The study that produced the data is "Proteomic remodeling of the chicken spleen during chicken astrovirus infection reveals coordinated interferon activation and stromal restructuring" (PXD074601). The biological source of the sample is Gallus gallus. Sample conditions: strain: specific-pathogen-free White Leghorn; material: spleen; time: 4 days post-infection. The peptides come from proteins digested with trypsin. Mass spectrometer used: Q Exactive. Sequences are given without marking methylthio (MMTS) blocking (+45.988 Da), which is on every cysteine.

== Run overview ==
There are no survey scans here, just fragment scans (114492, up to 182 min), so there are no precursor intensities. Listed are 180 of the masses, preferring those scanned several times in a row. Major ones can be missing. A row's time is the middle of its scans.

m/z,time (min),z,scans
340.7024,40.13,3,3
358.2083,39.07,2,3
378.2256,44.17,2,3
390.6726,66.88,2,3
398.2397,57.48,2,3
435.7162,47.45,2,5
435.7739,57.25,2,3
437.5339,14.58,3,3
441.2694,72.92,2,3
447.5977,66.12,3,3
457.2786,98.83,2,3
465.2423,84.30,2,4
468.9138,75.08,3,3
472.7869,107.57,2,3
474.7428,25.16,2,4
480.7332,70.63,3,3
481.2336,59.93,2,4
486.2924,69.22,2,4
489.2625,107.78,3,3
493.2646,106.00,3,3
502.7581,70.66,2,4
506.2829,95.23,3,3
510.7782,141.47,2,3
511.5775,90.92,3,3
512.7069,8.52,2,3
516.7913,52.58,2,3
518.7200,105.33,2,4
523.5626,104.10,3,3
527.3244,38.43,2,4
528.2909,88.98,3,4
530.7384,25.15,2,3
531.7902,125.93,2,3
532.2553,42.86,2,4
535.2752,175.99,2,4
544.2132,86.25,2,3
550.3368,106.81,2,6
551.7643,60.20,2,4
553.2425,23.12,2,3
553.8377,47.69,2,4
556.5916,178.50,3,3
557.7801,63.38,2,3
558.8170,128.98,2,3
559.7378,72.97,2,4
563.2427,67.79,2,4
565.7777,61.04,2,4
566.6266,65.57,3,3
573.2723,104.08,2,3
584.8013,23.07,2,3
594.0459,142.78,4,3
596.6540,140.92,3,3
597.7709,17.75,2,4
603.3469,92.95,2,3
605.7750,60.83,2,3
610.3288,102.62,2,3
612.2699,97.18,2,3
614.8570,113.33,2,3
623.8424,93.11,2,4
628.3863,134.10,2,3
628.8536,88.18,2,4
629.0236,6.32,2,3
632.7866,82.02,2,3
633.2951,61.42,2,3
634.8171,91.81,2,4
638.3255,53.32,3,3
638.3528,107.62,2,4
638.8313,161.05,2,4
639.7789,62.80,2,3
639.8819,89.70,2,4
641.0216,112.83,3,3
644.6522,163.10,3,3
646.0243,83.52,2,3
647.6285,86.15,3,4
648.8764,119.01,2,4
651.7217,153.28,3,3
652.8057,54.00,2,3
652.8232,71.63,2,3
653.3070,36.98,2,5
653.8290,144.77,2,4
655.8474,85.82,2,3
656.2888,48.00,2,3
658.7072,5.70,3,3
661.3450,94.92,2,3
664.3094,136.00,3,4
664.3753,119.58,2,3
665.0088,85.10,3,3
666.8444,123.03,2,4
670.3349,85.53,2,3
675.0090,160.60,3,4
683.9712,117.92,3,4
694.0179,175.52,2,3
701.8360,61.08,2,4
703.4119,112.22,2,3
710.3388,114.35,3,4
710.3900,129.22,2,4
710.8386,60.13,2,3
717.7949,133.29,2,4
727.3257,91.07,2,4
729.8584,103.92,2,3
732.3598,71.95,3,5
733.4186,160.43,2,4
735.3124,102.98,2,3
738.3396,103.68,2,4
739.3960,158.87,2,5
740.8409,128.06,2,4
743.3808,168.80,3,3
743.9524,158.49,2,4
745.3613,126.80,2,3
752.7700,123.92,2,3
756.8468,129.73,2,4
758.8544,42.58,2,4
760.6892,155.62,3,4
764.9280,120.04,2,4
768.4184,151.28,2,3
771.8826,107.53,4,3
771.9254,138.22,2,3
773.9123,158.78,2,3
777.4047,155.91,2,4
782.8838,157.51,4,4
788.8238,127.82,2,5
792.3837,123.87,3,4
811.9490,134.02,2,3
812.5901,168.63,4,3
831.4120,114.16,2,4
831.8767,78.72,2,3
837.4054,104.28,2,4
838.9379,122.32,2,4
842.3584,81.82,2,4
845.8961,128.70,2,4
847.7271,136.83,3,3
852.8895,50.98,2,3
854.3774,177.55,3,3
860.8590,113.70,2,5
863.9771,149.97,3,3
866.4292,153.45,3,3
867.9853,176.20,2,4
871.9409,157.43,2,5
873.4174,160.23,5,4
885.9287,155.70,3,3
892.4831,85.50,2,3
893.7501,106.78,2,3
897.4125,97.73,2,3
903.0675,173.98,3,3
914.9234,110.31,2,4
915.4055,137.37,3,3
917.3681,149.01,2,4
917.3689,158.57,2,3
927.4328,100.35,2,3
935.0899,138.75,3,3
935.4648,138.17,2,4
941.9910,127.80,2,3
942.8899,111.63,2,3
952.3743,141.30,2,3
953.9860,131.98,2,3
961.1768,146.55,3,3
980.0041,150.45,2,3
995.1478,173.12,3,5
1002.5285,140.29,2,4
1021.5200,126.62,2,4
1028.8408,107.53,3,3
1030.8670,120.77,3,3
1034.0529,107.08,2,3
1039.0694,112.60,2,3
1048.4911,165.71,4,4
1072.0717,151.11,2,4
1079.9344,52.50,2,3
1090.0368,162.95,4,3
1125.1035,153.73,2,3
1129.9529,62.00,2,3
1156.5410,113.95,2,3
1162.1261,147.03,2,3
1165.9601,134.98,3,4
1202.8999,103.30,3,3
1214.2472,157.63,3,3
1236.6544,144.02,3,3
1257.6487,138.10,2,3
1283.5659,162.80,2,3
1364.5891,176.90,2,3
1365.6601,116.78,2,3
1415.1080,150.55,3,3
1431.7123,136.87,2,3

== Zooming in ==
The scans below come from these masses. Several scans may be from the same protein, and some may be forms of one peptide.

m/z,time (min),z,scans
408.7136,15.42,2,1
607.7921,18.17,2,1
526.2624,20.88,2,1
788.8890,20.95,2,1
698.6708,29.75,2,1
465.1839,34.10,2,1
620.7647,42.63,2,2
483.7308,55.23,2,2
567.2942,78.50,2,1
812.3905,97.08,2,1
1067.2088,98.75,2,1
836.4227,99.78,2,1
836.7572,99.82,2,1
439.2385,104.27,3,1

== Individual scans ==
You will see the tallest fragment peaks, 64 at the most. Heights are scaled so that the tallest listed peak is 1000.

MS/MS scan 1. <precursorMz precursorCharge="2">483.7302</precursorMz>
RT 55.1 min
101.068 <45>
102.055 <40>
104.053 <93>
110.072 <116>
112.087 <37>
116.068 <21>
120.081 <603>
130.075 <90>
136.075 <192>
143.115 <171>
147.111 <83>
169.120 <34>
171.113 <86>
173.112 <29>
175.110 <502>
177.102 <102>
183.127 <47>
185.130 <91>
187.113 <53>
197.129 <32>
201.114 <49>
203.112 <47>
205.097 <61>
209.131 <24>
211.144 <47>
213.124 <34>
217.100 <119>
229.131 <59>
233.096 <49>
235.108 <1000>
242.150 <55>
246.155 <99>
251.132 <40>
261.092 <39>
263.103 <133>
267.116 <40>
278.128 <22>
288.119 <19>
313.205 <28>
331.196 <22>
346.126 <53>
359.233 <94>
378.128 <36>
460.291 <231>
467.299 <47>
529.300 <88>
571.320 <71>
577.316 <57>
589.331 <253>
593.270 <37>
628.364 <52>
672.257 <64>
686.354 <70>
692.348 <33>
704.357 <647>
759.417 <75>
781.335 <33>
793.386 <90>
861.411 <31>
Marked peaks: [(246.155, "y2"), (359.233, "y3"), (460.291, "y4"), (589.331, "y5"), (704.357, "y6"), (263.103, "b2"), (378.128, "b3"), (229.131, "y2-NH3"), (571.320, "y5-H2O"), (686.354, "y6-H2O"), (235.108, "a2"), (185.130, "internal-IA"), (346.126, "internal-DET"), (102.055, "immonium E"), (112.087, "immonium R-NH3"), (120.081, "immonium F")]
Assignment: DFDETIAR - 99%
Source protein: Thioredoxin domain-containing protein 5 (RCJMB04_24o2, Q5ZIM7)

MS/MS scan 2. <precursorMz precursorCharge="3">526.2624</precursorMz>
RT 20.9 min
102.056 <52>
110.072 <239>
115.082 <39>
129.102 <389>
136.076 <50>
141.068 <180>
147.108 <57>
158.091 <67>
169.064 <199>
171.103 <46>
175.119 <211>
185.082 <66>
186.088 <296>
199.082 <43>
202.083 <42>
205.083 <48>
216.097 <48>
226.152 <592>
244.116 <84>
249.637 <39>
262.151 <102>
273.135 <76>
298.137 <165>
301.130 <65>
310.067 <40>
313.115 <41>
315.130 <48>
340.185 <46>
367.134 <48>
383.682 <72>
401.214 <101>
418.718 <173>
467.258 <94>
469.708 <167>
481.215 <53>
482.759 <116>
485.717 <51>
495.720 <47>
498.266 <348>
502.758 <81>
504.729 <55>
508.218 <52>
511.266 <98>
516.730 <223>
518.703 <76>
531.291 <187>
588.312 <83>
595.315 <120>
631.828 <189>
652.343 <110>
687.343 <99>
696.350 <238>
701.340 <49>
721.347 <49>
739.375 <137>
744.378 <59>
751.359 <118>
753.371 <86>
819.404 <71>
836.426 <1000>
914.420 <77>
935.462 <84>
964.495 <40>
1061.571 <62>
Marked peaks: [(175.119, "y1"), (401.214, "y3"), (498.266, "y4"), (249.637, "y4^2+"), (595.315, "y5"), (652.343, "y6"), (739.375, "y7"), (836.426, "y8"), (418.718, "y8^2+"), (1061.571, "y10"), (531.291, "y10^2+"), (588.312, "y11^2+"), (631.828, "y12^2+"), (696.350, "y13^2+"), (753.371, "y14^2+"), (186.088, "b2"), (315.130, "b3"), (819.404, "y8-NH3"), (687.343, "y13-H2O^2+"), (169.064, "b2-NH3"), (158.091, "a2"), (202.083, "internal-SN"), (467.258, "internal-PKPSG"), (102.056, "immonium E")]
Assignment: ANESNPKPSGPPPER - 99%
Source protein: Allograft inflammatory factor 1-like protein (X2J6L4)

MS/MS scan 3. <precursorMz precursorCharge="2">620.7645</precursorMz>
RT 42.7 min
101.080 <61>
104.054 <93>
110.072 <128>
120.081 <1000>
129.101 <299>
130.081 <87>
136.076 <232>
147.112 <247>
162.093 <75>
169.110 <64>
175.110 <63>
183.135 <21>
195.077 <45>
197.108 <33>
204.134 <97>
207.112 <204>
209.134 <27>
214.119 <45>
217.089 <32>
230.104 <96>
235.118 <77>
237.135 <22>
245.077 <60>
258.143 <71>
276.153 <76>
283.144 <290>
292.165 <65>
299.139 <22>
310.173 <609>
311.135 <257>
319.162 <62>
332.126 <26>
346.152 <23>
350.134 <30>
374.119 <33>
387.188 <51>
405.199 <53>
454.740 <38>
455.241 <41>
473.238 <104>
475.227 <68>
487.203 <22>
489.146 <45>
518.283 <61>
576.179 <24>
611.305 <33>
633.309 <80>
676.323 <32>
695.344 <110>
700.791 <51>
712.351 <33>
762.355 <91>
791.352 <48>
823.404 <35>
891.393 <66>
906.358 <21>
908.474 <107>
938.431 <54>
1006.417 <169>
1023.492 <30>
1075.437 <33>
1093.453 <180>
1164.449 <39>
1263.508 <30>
Marked peaks: [(147.112, "y1"), (276.153, "y2"), (405.199, "y3"), (518.283, "y4"), (633.309, "y5"), (762.355, "y6"), (891.393, "y7"), (1006.417, "y8"), (1093.453, "y9"), (350.134, "b3"), (129.101, "y1-H2O"), (258.143, "y2-H2O"), (387.188, "y3-H2O"), (1075.437, "y9-H2O"), (332.126, "b3-H2O"), (207.112, "a2"), (374.119, "internal-DEE"), (487.203, "internal-EEDL"), (489.146, "internal-DEED"), (120.081, "immonium F")]
Assignment: FSDEEDLEEK - 99%
Source protein: Allograft inflammatory factor 1-like protein (X2J6L4)

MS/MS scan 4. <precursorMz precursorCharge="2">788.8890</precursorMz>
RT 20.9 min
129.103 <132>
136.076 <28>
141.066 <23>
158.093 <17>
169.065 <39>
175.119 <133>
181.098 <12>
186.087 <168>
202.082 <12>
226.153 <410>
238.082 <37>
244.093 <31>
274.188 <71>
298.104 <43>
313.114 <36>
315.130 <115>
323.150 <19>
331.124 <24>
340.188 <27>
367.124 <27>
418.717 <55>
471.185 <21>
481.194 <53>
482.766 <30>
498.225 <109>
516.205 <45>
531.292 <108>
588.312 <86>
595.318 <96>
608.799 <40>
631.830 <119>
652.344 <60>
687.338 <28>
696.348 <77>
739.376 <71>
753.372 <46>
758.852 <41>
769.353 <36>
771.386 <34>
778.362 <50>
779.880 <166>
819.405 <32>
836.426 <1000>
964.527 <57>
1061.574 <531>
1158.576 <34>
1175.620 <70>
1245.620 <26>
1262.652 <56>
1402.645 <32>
The same neutral mass as scan 2, at another charge and at about the same time. The peaks in common include scan 2's y8, y8^2+, y10, y10^2+, y11^2+, y12^2+, y13^2+ and y14^2+.
Marked peaks: [(175.119, "y1"), (595.318, "y5"), (652.344, "y6"), (739.376, "y7"), (836.426, "y8"), (418.717, "y8^2+"), (964.527, "y9"), (482.766, "y9^2+"), (1061.574, "y10"), (531.292, "y10^2+"), (1175.620, "y11"), (588.312, "y11^2+"), (1262.652, "y12"), (631.830, "y12^2+"), (696.348, "y13^2+"), (753.372, "y14^2+"), (186.087, "b2"), (315.130, "b3"), (516.205, "b5"), (1402.645, "b14"), (819.405, "y8-NH3"), (1245.620, "y12-NH3"), (687.338, "y13-H2O^2+"), (298.104, "b3-NH3"), (158.093, "a2"), (779.880, "precursor-H2O^2+"), (202.082, "internal-SN"), (226.153, "internal-PK"), (244.093, "internal-NE"), (313.114, "internal-NES-H2O"), (331.124, "internal-NES")]
Assignment: ANESNPKPSGPPPER - 99%
Source protein: Allograft inflammatory factor 1-like protein (X2J6L4)

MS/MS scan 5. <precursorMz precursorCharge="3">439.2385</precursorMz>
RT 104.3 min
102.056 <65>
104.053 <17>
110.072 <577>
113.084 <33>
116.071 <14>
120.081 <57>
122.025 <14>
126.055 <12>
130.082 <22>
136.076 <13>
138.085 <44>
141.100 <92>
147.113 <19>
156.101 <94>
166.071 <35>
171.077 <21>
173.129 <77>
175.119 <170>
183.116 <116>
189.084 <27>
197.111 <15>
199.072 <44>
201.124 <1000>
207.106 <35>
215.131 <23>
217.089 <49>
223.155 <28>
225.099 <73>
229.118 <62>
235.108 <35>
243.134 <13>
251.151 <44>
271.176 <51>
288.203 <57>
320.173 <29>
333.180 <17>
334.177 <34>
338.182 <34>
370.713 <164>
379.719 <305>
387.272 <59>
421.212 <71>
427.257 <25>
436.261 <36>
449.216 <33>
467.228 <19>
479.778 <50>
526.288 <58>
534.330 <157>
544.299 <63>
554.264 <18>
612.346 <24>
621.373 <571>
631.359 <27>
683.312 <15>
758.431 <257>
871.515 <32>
Marked peaks: [(175.119, "y1"), (288.203, "y2"), (387.272, "y3"), (621.373, "y5"), (758.431, "y6"), (379.719, "y6^2+"), (871.515, "y7"), (436.261, "y7^2+"), (479.778, "y8^2+"), (544.299, "y9^2+"), (229.118, "b2"), (271.176, "y2-NH3"), (370.713, "y6-H2O^2+"), (427.257, "y7-H2O^2+"), (201.124, "a2"), (223.155, "internal-LH-CO"), (225.099, "internal-HS"), (235.108, "internal-SF"), (243.134, "internal-LE"), (251.151, "internal-LH"), (320.173, "internal-SLH-H2O"), (334.177, "internal-SFV"), (338.182, "internal-SLH"), (467.228, "internal-ESLH"), (102.056, "immonium E"), (110.072, "immonium H"), (120.081, "immonium F")]
Assignment: DLESLHSFVLR - 99%
Source protein: Thioredoxin domain-containing protein 5 (RCJMB04_24o2, Q5ZIM7)

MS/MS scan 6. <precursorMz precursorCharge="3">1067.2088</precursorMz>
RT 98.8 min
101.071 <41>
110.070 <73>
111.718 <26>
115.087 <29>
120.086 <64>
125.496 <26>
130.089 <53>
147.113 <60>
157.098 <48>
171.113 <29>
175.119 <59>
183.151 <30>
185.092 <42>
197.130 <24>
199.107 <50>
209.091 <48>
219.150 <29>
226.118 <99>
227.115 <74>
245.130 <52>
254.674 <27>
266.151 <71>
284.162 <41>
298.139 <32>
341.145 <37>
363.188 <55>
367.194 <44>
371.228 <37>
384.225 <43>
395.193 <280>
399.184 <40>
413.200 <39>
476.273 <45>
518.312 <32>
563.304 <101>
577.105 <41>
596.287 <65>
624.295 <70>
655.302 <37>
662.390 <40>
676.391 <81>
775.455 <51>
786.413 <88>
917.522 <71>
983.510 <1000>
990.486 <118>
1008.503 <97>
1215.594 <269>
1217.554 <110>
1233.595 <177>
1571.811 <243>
Marked peaks: [(147.113, "y1"), (363.188, "y3"), (476.273, "y4"), (563.304, "y5"), (676.391, "y6"), (775.455, "y7"), (917.522, "y9"), (1571.811, "y15"), (786.413, "y15^2+"), (983.510, "y19^2+"), (395.193, "b4"), (1008.503, "b10"), (209.091, "b2-H2O"), (990.486, "b10-H2O"), (1215.594, "b12-H2O"), (199.107, "a2"), (171.113, "internal-AV"), (226.118, "internal-PQ"), (266.151, "internal-PPA"), (298.139, "internal-EAP"), (371.228, "internal-AVLS"), (384.225, "internal-PASK"), (399.184, "internal-PTEA"), (624.295, "internal-PTEAPQ"), (655.302, "internal-PTQAEQ"), (101.071, "immonium Q")]
Assignment: EPPASKPTEAPQPPAEPTQAEQAAVLSLSEK with an M+1 precursor - 90%
Source protein: Thioredoxin domain-containing protein 5 (RCJMB04_24o2, Q5ZIM7)

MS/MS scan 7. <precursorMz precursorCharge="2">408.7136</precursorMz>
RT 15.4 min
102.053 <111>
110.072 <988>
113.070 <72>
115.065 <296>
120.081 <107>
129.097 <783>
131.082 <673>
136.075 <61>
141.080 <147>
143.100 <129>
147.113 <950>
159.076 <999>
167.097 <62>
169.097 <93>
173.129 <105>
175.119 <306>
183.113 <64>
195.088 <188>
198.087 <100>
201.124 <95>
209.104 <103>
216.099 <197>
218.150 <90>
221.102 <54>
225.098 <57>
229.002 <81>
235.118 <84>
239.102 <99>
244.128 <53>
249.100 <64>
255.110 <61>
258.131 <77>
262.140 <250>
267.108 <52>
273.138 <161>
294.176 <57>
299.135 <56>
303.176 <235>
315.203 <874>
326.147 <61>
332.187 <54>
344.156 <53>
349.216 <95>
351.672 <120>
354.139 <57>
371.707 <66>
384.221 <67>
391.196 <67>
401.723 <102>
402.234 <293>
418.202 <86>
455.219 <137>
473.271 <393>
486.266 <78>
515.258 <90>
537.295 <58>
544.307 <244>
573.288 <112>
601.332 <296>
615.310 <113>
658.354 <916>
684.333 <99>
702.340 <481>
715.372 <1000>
Marked peaks: [(147.113, "y1"), (218.150, "y2"), (315.203, "y3"), (402.234, "y4"), (473.271, "y5"), (544.307, "y6"), (601.332, "y7"), (658.354, "y8"), (715.372, "y9"), (159.076, "b2"), (216.099, "b3"), (344.156, "b5"), (201.124, "y2-NH3"), (384.221, "y4-H2O"), (198.087, "b3-H2O"), (255.110, "b4-H2O"), (326.147, "b5-H2O"), (131.082, "a2"), (169.097, "internal-PA")]
Assignment: TGGGAASPAK - 99%
Source protein: Histone H2A (H2AX, A0A1L1RNY8)

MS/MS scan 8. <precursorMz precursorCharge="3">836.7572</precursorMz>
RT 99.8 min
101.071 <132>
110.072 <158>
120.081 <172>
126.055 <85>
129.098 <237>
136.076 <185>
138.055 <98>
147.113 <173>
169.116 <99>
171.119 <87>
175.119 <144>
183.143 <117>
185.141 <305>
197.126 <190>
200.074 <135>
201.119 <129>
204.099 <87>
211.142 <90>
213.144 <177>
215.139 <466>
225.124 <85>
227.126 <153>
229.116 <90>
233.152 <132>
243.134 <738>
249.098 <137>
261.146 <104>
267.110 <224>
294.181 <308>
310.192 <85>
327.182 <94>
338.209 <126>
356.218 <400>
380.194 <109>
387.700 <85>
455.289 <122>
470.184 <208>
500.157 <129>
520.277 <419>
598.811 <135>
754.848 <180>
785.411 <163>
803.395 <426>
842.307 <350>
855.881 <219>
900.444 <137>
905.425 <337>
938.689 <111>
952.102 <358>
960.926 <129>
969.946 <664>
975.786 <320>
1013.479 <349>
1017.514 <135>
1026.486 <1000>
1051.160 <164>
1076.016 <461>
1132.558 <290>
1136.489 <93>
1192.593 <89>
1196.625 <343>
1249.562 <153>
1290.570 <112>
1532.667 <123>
Marked peaks: [(147.113, "y1"), (294.181, "y2"), (520.277, "y4"), (803.395, "y7"), (855.881, "y15^2+"), (905.425, "y16^2+"), (969.946, "y17^2+"), (1026.486, "y18^2+"), (1076.016, "y19^2+"), (1132.558, "y20^2+"), (243.134, "b2"), (356.218, "b3"), (455.289, "b4"), (225.124, "b2-H2O"), (338.209, "b3-H2O"), (215.139, "a2"), (229.116, "internal-EV"), (249.098, "internal-EH-H2O"), (267.110, "internal-EH"), (110.072, "immonium H"), (120.081, "immonium F")]
Assignment: ELLVIEVSDRPGEHEPGEPEFK with an M+2 precursor - 99%
Source protein: Carboxypeptidase E (CPE, R4GFJ0)

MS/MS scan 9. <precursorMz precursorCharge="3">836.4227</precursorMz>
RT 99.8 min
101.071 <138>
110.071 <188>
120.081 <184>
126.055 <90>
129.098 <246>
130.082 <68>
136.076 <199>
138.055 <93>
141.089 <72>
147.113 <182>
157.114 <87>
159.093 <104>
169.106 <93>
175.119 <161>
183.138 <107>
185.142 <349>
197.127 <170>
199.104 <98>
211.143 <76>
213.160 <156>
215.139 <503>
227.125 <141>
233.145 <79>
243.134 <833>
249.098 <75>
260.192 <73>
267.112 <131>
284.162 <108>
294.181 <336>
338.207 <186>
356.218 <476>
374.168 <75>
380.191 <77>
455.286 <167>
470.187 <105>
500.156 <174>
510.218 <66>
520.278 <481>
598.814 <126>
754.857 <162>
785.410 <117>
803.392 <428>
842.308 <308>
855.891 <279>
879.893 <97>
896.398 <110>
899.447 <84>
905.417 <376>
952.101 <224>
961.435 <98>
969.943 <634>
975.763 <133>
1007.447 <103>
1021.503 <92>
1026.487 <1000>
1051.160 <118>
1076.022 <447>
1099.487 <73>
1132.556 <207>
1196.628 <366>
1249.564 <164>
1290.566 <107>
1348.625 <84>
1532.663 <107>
Marked peaks: [(147.113, "y1"), (294.181, "y2"), (520.278, "y4"), (803.392, "y7"), (754.857, "y13^2+"), (855.891, "y15^2+"), (905.417, "y16^2+"), (969.943, "y17^2+"), (1026.487, "y18^2+"), (1076.022, "y19^2+"), (1132.556, "y20^2+"), (243.134, "b2"), (356.218, "b3"), (455.286, "b4"), (961.435, "y17-NH3^2+"), (338.207, "b3-H2O"), (215.139, "a2"), (213.160, "internal-LV"), (374.168, "internal-PEF"), (510.218, "internal-PGEPE"), (110.071, "immonium H"), (120.081, "immonium F")]
Assignment: ELLVIEVSDRPGEHEPGEPEFK with an M+1 precursor - 99%
Source protein: Carboxypeptidase E (CPE, R4GFJ0)

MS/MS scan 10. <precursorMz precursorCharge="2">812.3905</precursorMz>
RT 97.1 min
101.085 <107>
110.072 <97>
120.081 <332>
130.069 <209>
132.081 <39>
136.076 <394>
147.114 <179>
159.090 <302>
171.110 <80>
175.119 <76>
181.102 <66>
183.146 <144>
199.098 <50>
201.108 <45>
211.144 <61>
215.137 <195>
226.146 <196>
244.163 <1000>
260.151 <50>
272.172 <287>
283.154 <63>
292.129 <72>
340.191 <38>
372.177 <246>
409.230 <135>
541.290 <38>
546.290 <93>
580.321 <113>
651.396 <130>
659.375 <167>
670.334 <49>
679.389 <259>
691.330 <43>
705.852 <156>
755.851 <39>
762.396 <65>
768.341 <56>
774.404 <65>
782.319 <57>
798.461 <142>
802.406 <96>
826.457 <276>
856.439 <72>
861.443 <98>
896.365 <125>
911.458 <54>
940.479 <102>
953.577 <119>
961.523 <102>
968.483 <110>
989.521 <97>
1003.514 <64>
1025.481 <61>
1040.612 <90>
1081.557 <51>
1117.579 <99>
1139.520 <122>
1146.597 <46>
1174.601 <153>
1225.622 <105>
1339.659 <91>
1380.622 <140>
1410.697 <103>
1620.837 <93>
Marked peaks: [(147.114, "y1"), (244.163, "y2"), (768.341, "y6"), (1025.481, "y8"), (1139.520, "y9"), (691.330, "y11^2+"), (755.851, "y12^2+"), (372.177, "b3"), (856.439, "b7"), (1003.514, "b8"), (1380.622, "b11"), (215.137, "a2"), (120.081, "immonium F")]
Assignment: LEEINKEFLCDPK - 99%
Source protein: Allograft inflammatory factor 1-like protein (X2J6L4)

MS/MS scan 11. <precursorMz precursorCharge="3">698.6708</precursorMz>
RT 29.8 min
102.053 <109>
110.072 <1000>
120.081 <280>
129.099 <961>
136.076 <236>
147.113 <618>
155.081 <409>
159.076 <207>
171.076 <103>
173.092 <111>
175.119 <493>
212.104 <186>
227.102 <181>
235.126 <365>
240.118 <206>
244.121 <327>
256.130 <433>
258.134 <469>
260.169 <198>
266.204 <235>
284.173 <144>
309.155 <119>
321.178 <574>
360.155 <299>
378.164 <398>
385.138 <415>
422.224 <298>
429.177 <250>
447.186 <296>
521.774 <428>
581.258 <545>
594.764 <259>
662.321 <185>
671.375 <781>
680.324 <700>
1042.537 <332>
Marked peaks: no assignments
Assignment: not identified

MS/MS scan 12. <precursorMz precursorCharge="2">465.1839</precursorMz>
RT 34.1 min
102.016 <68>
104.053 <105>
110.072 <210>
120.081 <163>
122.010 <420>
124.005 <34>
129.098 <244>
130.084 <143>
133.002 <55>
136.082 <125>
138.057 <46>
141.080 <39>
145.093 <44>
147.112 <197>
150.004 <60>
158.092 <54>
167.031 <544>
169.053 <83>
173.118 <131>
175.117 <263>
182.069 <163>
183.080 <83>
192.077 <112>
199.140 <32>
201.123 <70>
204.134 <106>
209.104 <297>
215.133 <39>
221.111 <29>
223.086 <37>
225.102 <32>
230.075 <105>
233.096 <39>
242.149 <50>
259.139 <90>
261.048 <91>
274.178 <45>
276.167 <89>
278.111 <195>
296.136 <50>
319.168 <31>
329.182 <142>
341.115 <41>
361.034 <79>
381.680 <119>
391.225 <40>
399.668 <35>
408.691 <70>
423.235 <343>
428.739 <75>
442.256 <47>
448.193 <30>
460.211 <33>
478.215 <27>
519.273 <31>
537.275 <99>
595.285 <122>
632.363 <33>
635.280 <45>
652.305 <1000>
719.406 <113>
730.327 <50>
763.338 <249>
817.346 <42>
Marked peaks: [(147.112, "y1"), (537.275, "y4"), (652.305, "y5"), (130.084, "y1-NH3"), (519.273, "y4-H2O"), (635.280, "y5-NH3"), (763.338, "y6-NH3"), (381.680, "y6-H2O^2+"), (122.010, "a1"), (120.081, "immonium F")]
Assignment: CQDGWFK - 90%
Source protein: E3 ubiquitin-protein ligase SH3RF1 (SH3RF1, A0A8V0XTY5)

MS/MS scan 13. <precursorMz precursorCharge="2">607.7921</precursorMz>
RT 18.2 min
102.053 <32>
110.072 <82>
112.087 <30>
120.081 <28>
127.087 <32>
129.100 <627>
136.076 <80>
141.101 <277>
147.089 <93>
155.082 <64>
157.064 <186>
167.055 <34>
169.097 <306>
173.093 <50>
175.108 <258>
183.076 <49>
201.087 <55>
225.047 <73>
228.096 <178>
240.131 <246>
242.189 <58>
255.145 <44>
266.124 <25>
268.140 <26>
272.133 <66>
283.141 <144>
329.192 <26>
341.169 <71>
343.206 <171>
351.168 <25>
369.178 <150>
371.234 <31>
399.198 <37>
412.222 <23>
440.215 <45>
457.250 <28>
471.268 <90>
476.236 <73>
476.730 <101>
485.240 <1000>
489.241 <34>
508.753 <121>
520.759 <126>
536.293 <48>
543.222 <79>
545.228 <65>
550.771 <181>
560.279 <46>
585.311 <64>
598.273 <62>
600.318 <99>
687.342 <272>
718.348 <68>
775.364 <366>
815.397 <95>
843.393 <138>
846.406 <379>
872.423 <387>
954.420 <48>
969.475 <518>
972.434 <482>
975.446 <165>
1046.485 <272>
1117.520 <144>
Marked peaks: [(343.206, "y3"), (471.268, "y4"), (687.342, "y6"), (815.397, "y7"), (872.423, "y8"), (969.475, "y9"), (485.240, "y9^2+"), (520.759, "y10^2+"), (399.198, "y7-H2O^2+"), (476.236, "y9-H2O^2+"), (476.730, "y9-NH3^2+"), (228.096, "b3-H2O"), (283.141, "internal-PGQ"), (112.087, "immonium R-NH3")]
Assignment: SSAPGQSEQPAR - 99%
Source protein: WIZ zinc finger (WIZ, A0A8V0XKD4)
Probably mixed in: PAAEAGGTAAQDR (2+, m/z 607.79): b2 169.097, b4 369.178, b5 440.215, y4 489.241, y5 560.279, y7 718.348, y8 775.364, y9 846.406, y10 975.446, y11 1046.485, y12 1117.520

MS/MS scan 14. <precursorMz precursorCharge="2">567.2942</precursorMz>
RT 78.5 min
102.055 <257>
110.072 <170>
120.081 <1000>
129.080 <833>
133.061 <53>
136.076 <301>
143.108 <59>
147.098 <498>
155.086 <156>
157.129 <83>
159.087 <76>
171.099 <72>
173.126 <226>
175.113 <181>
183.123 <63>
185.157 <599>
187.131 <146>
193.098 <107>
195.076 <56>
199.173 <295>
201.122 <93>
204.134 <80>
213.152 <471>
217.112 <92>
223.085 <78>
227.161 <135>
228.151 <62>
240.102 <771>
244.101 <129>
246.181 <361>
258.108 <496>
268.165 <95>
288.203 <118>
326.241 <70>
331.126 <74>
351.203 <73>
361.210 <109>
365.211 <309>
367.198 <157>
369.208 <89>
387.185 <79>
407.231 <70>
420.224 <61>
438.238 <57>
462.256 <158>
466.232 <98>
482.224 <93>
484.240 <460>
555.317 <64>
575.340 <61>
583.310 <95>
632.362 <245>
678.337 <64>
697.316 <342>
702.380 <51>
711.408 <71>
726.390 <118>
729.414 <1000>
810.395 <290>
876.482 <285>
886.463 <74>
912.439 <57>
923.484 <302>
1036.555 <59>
Marked peaks: [(246.181, "y2"), (361.210, "y3"), (462.256, "y4"), (575.340, "y5"), (632.362, "y6"), (729.414, "y7"), (365.211, "y7^2+"), (876.482, "y8"), (258.108, "b2"), (711.408, "y7-H2O"), (102.055, "a1"), (268.165, "internal-PGL"), (387.185, "internal-GLTD"), (484.240, "internal-PGLTD"), (583.310, "internal-PGLTDV"), (120.081, "immonium F")]
Assignment: EQFPGLTDVK - 99%
Source protein: Thioredoxin domain-containing protein 5 (RCJMB04_24o2, Q5ZIM7)

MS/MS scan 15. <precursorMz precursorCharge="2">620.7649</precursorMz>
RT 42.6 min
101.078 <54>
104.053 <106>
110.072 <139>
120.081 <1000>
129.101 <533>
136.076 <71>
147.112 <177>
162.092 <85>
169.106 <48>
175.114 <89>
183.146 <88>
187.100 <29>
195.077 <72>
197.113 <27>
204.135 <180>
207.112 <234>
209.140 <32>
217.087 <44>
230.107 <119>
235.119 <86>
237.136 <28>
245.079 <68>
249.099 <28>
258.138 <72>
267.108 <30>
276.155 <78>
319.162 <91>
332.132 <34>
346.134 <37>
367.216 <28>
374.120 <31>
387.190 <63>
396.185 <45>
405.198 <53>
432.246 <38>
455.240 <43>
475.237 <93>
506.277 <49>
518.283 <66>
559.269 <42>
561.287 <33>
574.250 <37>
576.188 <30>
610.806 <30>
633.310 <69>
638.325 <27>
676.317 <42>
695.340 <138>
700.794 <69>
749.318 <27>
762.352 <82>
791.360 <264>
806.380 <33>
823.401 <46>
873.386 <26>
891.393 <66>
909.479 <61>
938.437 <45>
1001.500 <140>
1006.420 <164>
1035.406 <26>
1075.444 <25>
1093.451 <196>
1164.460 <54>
The same precursor as scan 3 and at about the same time. Recurring here: scan 3's y2, y3, y4, y5, y6, y7, y8 and y9.
Marked peaks: [(147.112, "y1"), (276.155, "y2"), (405.198, "y3"), (518.283, "y4"), (633.310, "y5"), (762.352, "y6"), (891.393, "y7"), (1006.420, "y8"), (1093.451, "y9"), (129.101, "y1-H2O"), (387.190, "y3-H2O"), (873.386, "y7-H2O"), (1075.444, "y9-H2O"), (207.112, "a2"), (374.120, "internal-DEE"), (120.081, "immonium F")]
Assignment: FSDEEDLEEK - 99%
Source protein: Allograft inflammatory factor 1-like protein (X2J6L4)
Probably mixed in: TQEPHVEEDDDELDGK (3+, m/z 619.27): y2 204.135, y3 319.162, y4 432.246, y5 561.287, y6 676.317, y9 1035.406, y10 1164.460

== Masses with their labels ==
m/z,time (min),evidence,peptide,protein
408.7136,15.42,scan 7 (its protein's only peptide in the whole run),TGGGAASPAK,H2AX (rests on one peptide)
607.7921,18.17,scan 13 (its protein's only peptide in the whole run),SSAPGQSEQPAR,WIZ (rests on one peptide)
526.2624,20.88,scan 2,ANESNPKPSGPPPER,Allograft inflammatory factor 1-like protein (X2J6L4)
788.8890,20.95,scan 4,ANESNPKPSGPPPER,Allograft inflammatory factor 1-like protein (X2J6L4)
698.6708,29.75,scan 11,unassigned,-
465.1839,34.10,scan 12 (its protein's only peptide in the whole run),CQDGWFK,SH3RF1 (rests on one peptide)
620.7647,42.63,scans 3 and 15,FSDEEDLEEK,Allograft inflammatory factor 1-like protein (X2J6L4)
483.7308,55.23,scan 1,DFDETIAR,Thioredoxin domain-containing protein 5 (Q5ZIM7)
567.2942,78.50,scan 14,EQFPGLTDVK,Thioredoxin domain-containing protein 5 (Q5ZIM7)
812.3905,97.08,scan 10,LEEINKEFLCDPK,Allograft inflammatory factor 1-like protein (X2J6L4)
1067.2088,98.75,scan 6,EPPASKPTEAPQPPAEPTQAEQAAVLSLSEK with an M+1 precursor,Thioredoxin domain-containing protein 5 (Q5ZIM7)
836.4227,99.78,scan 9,ELLVIEVSDRPGEHEPGEPEFK with an M+1 precursor,CPE
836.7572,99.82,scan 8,ELLVIEVSDRPGEHEPGEPEFK with an M+2 precursor,CPE
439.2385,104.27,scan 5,DLESLHSFVLR,Thioredoxin domain-containing protein 5 (Q5ZIM7)

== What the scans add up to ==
- Scans 1, 5, 6 and 14: 4 peptides of Thioredoxin domain-containing protein 5 (RCJMB04_24o2, Q5ZIM7). These scans cover residues 282-320, 348-357 and 398-408 of its 414 residues.
- Scans 2, 3, 4, 10 and 15: 3 peptides of Allograft inflammatory factor 1-like protein (X2J6L4). These scans cover residues 21-43 and 125-139 of its 145 residues.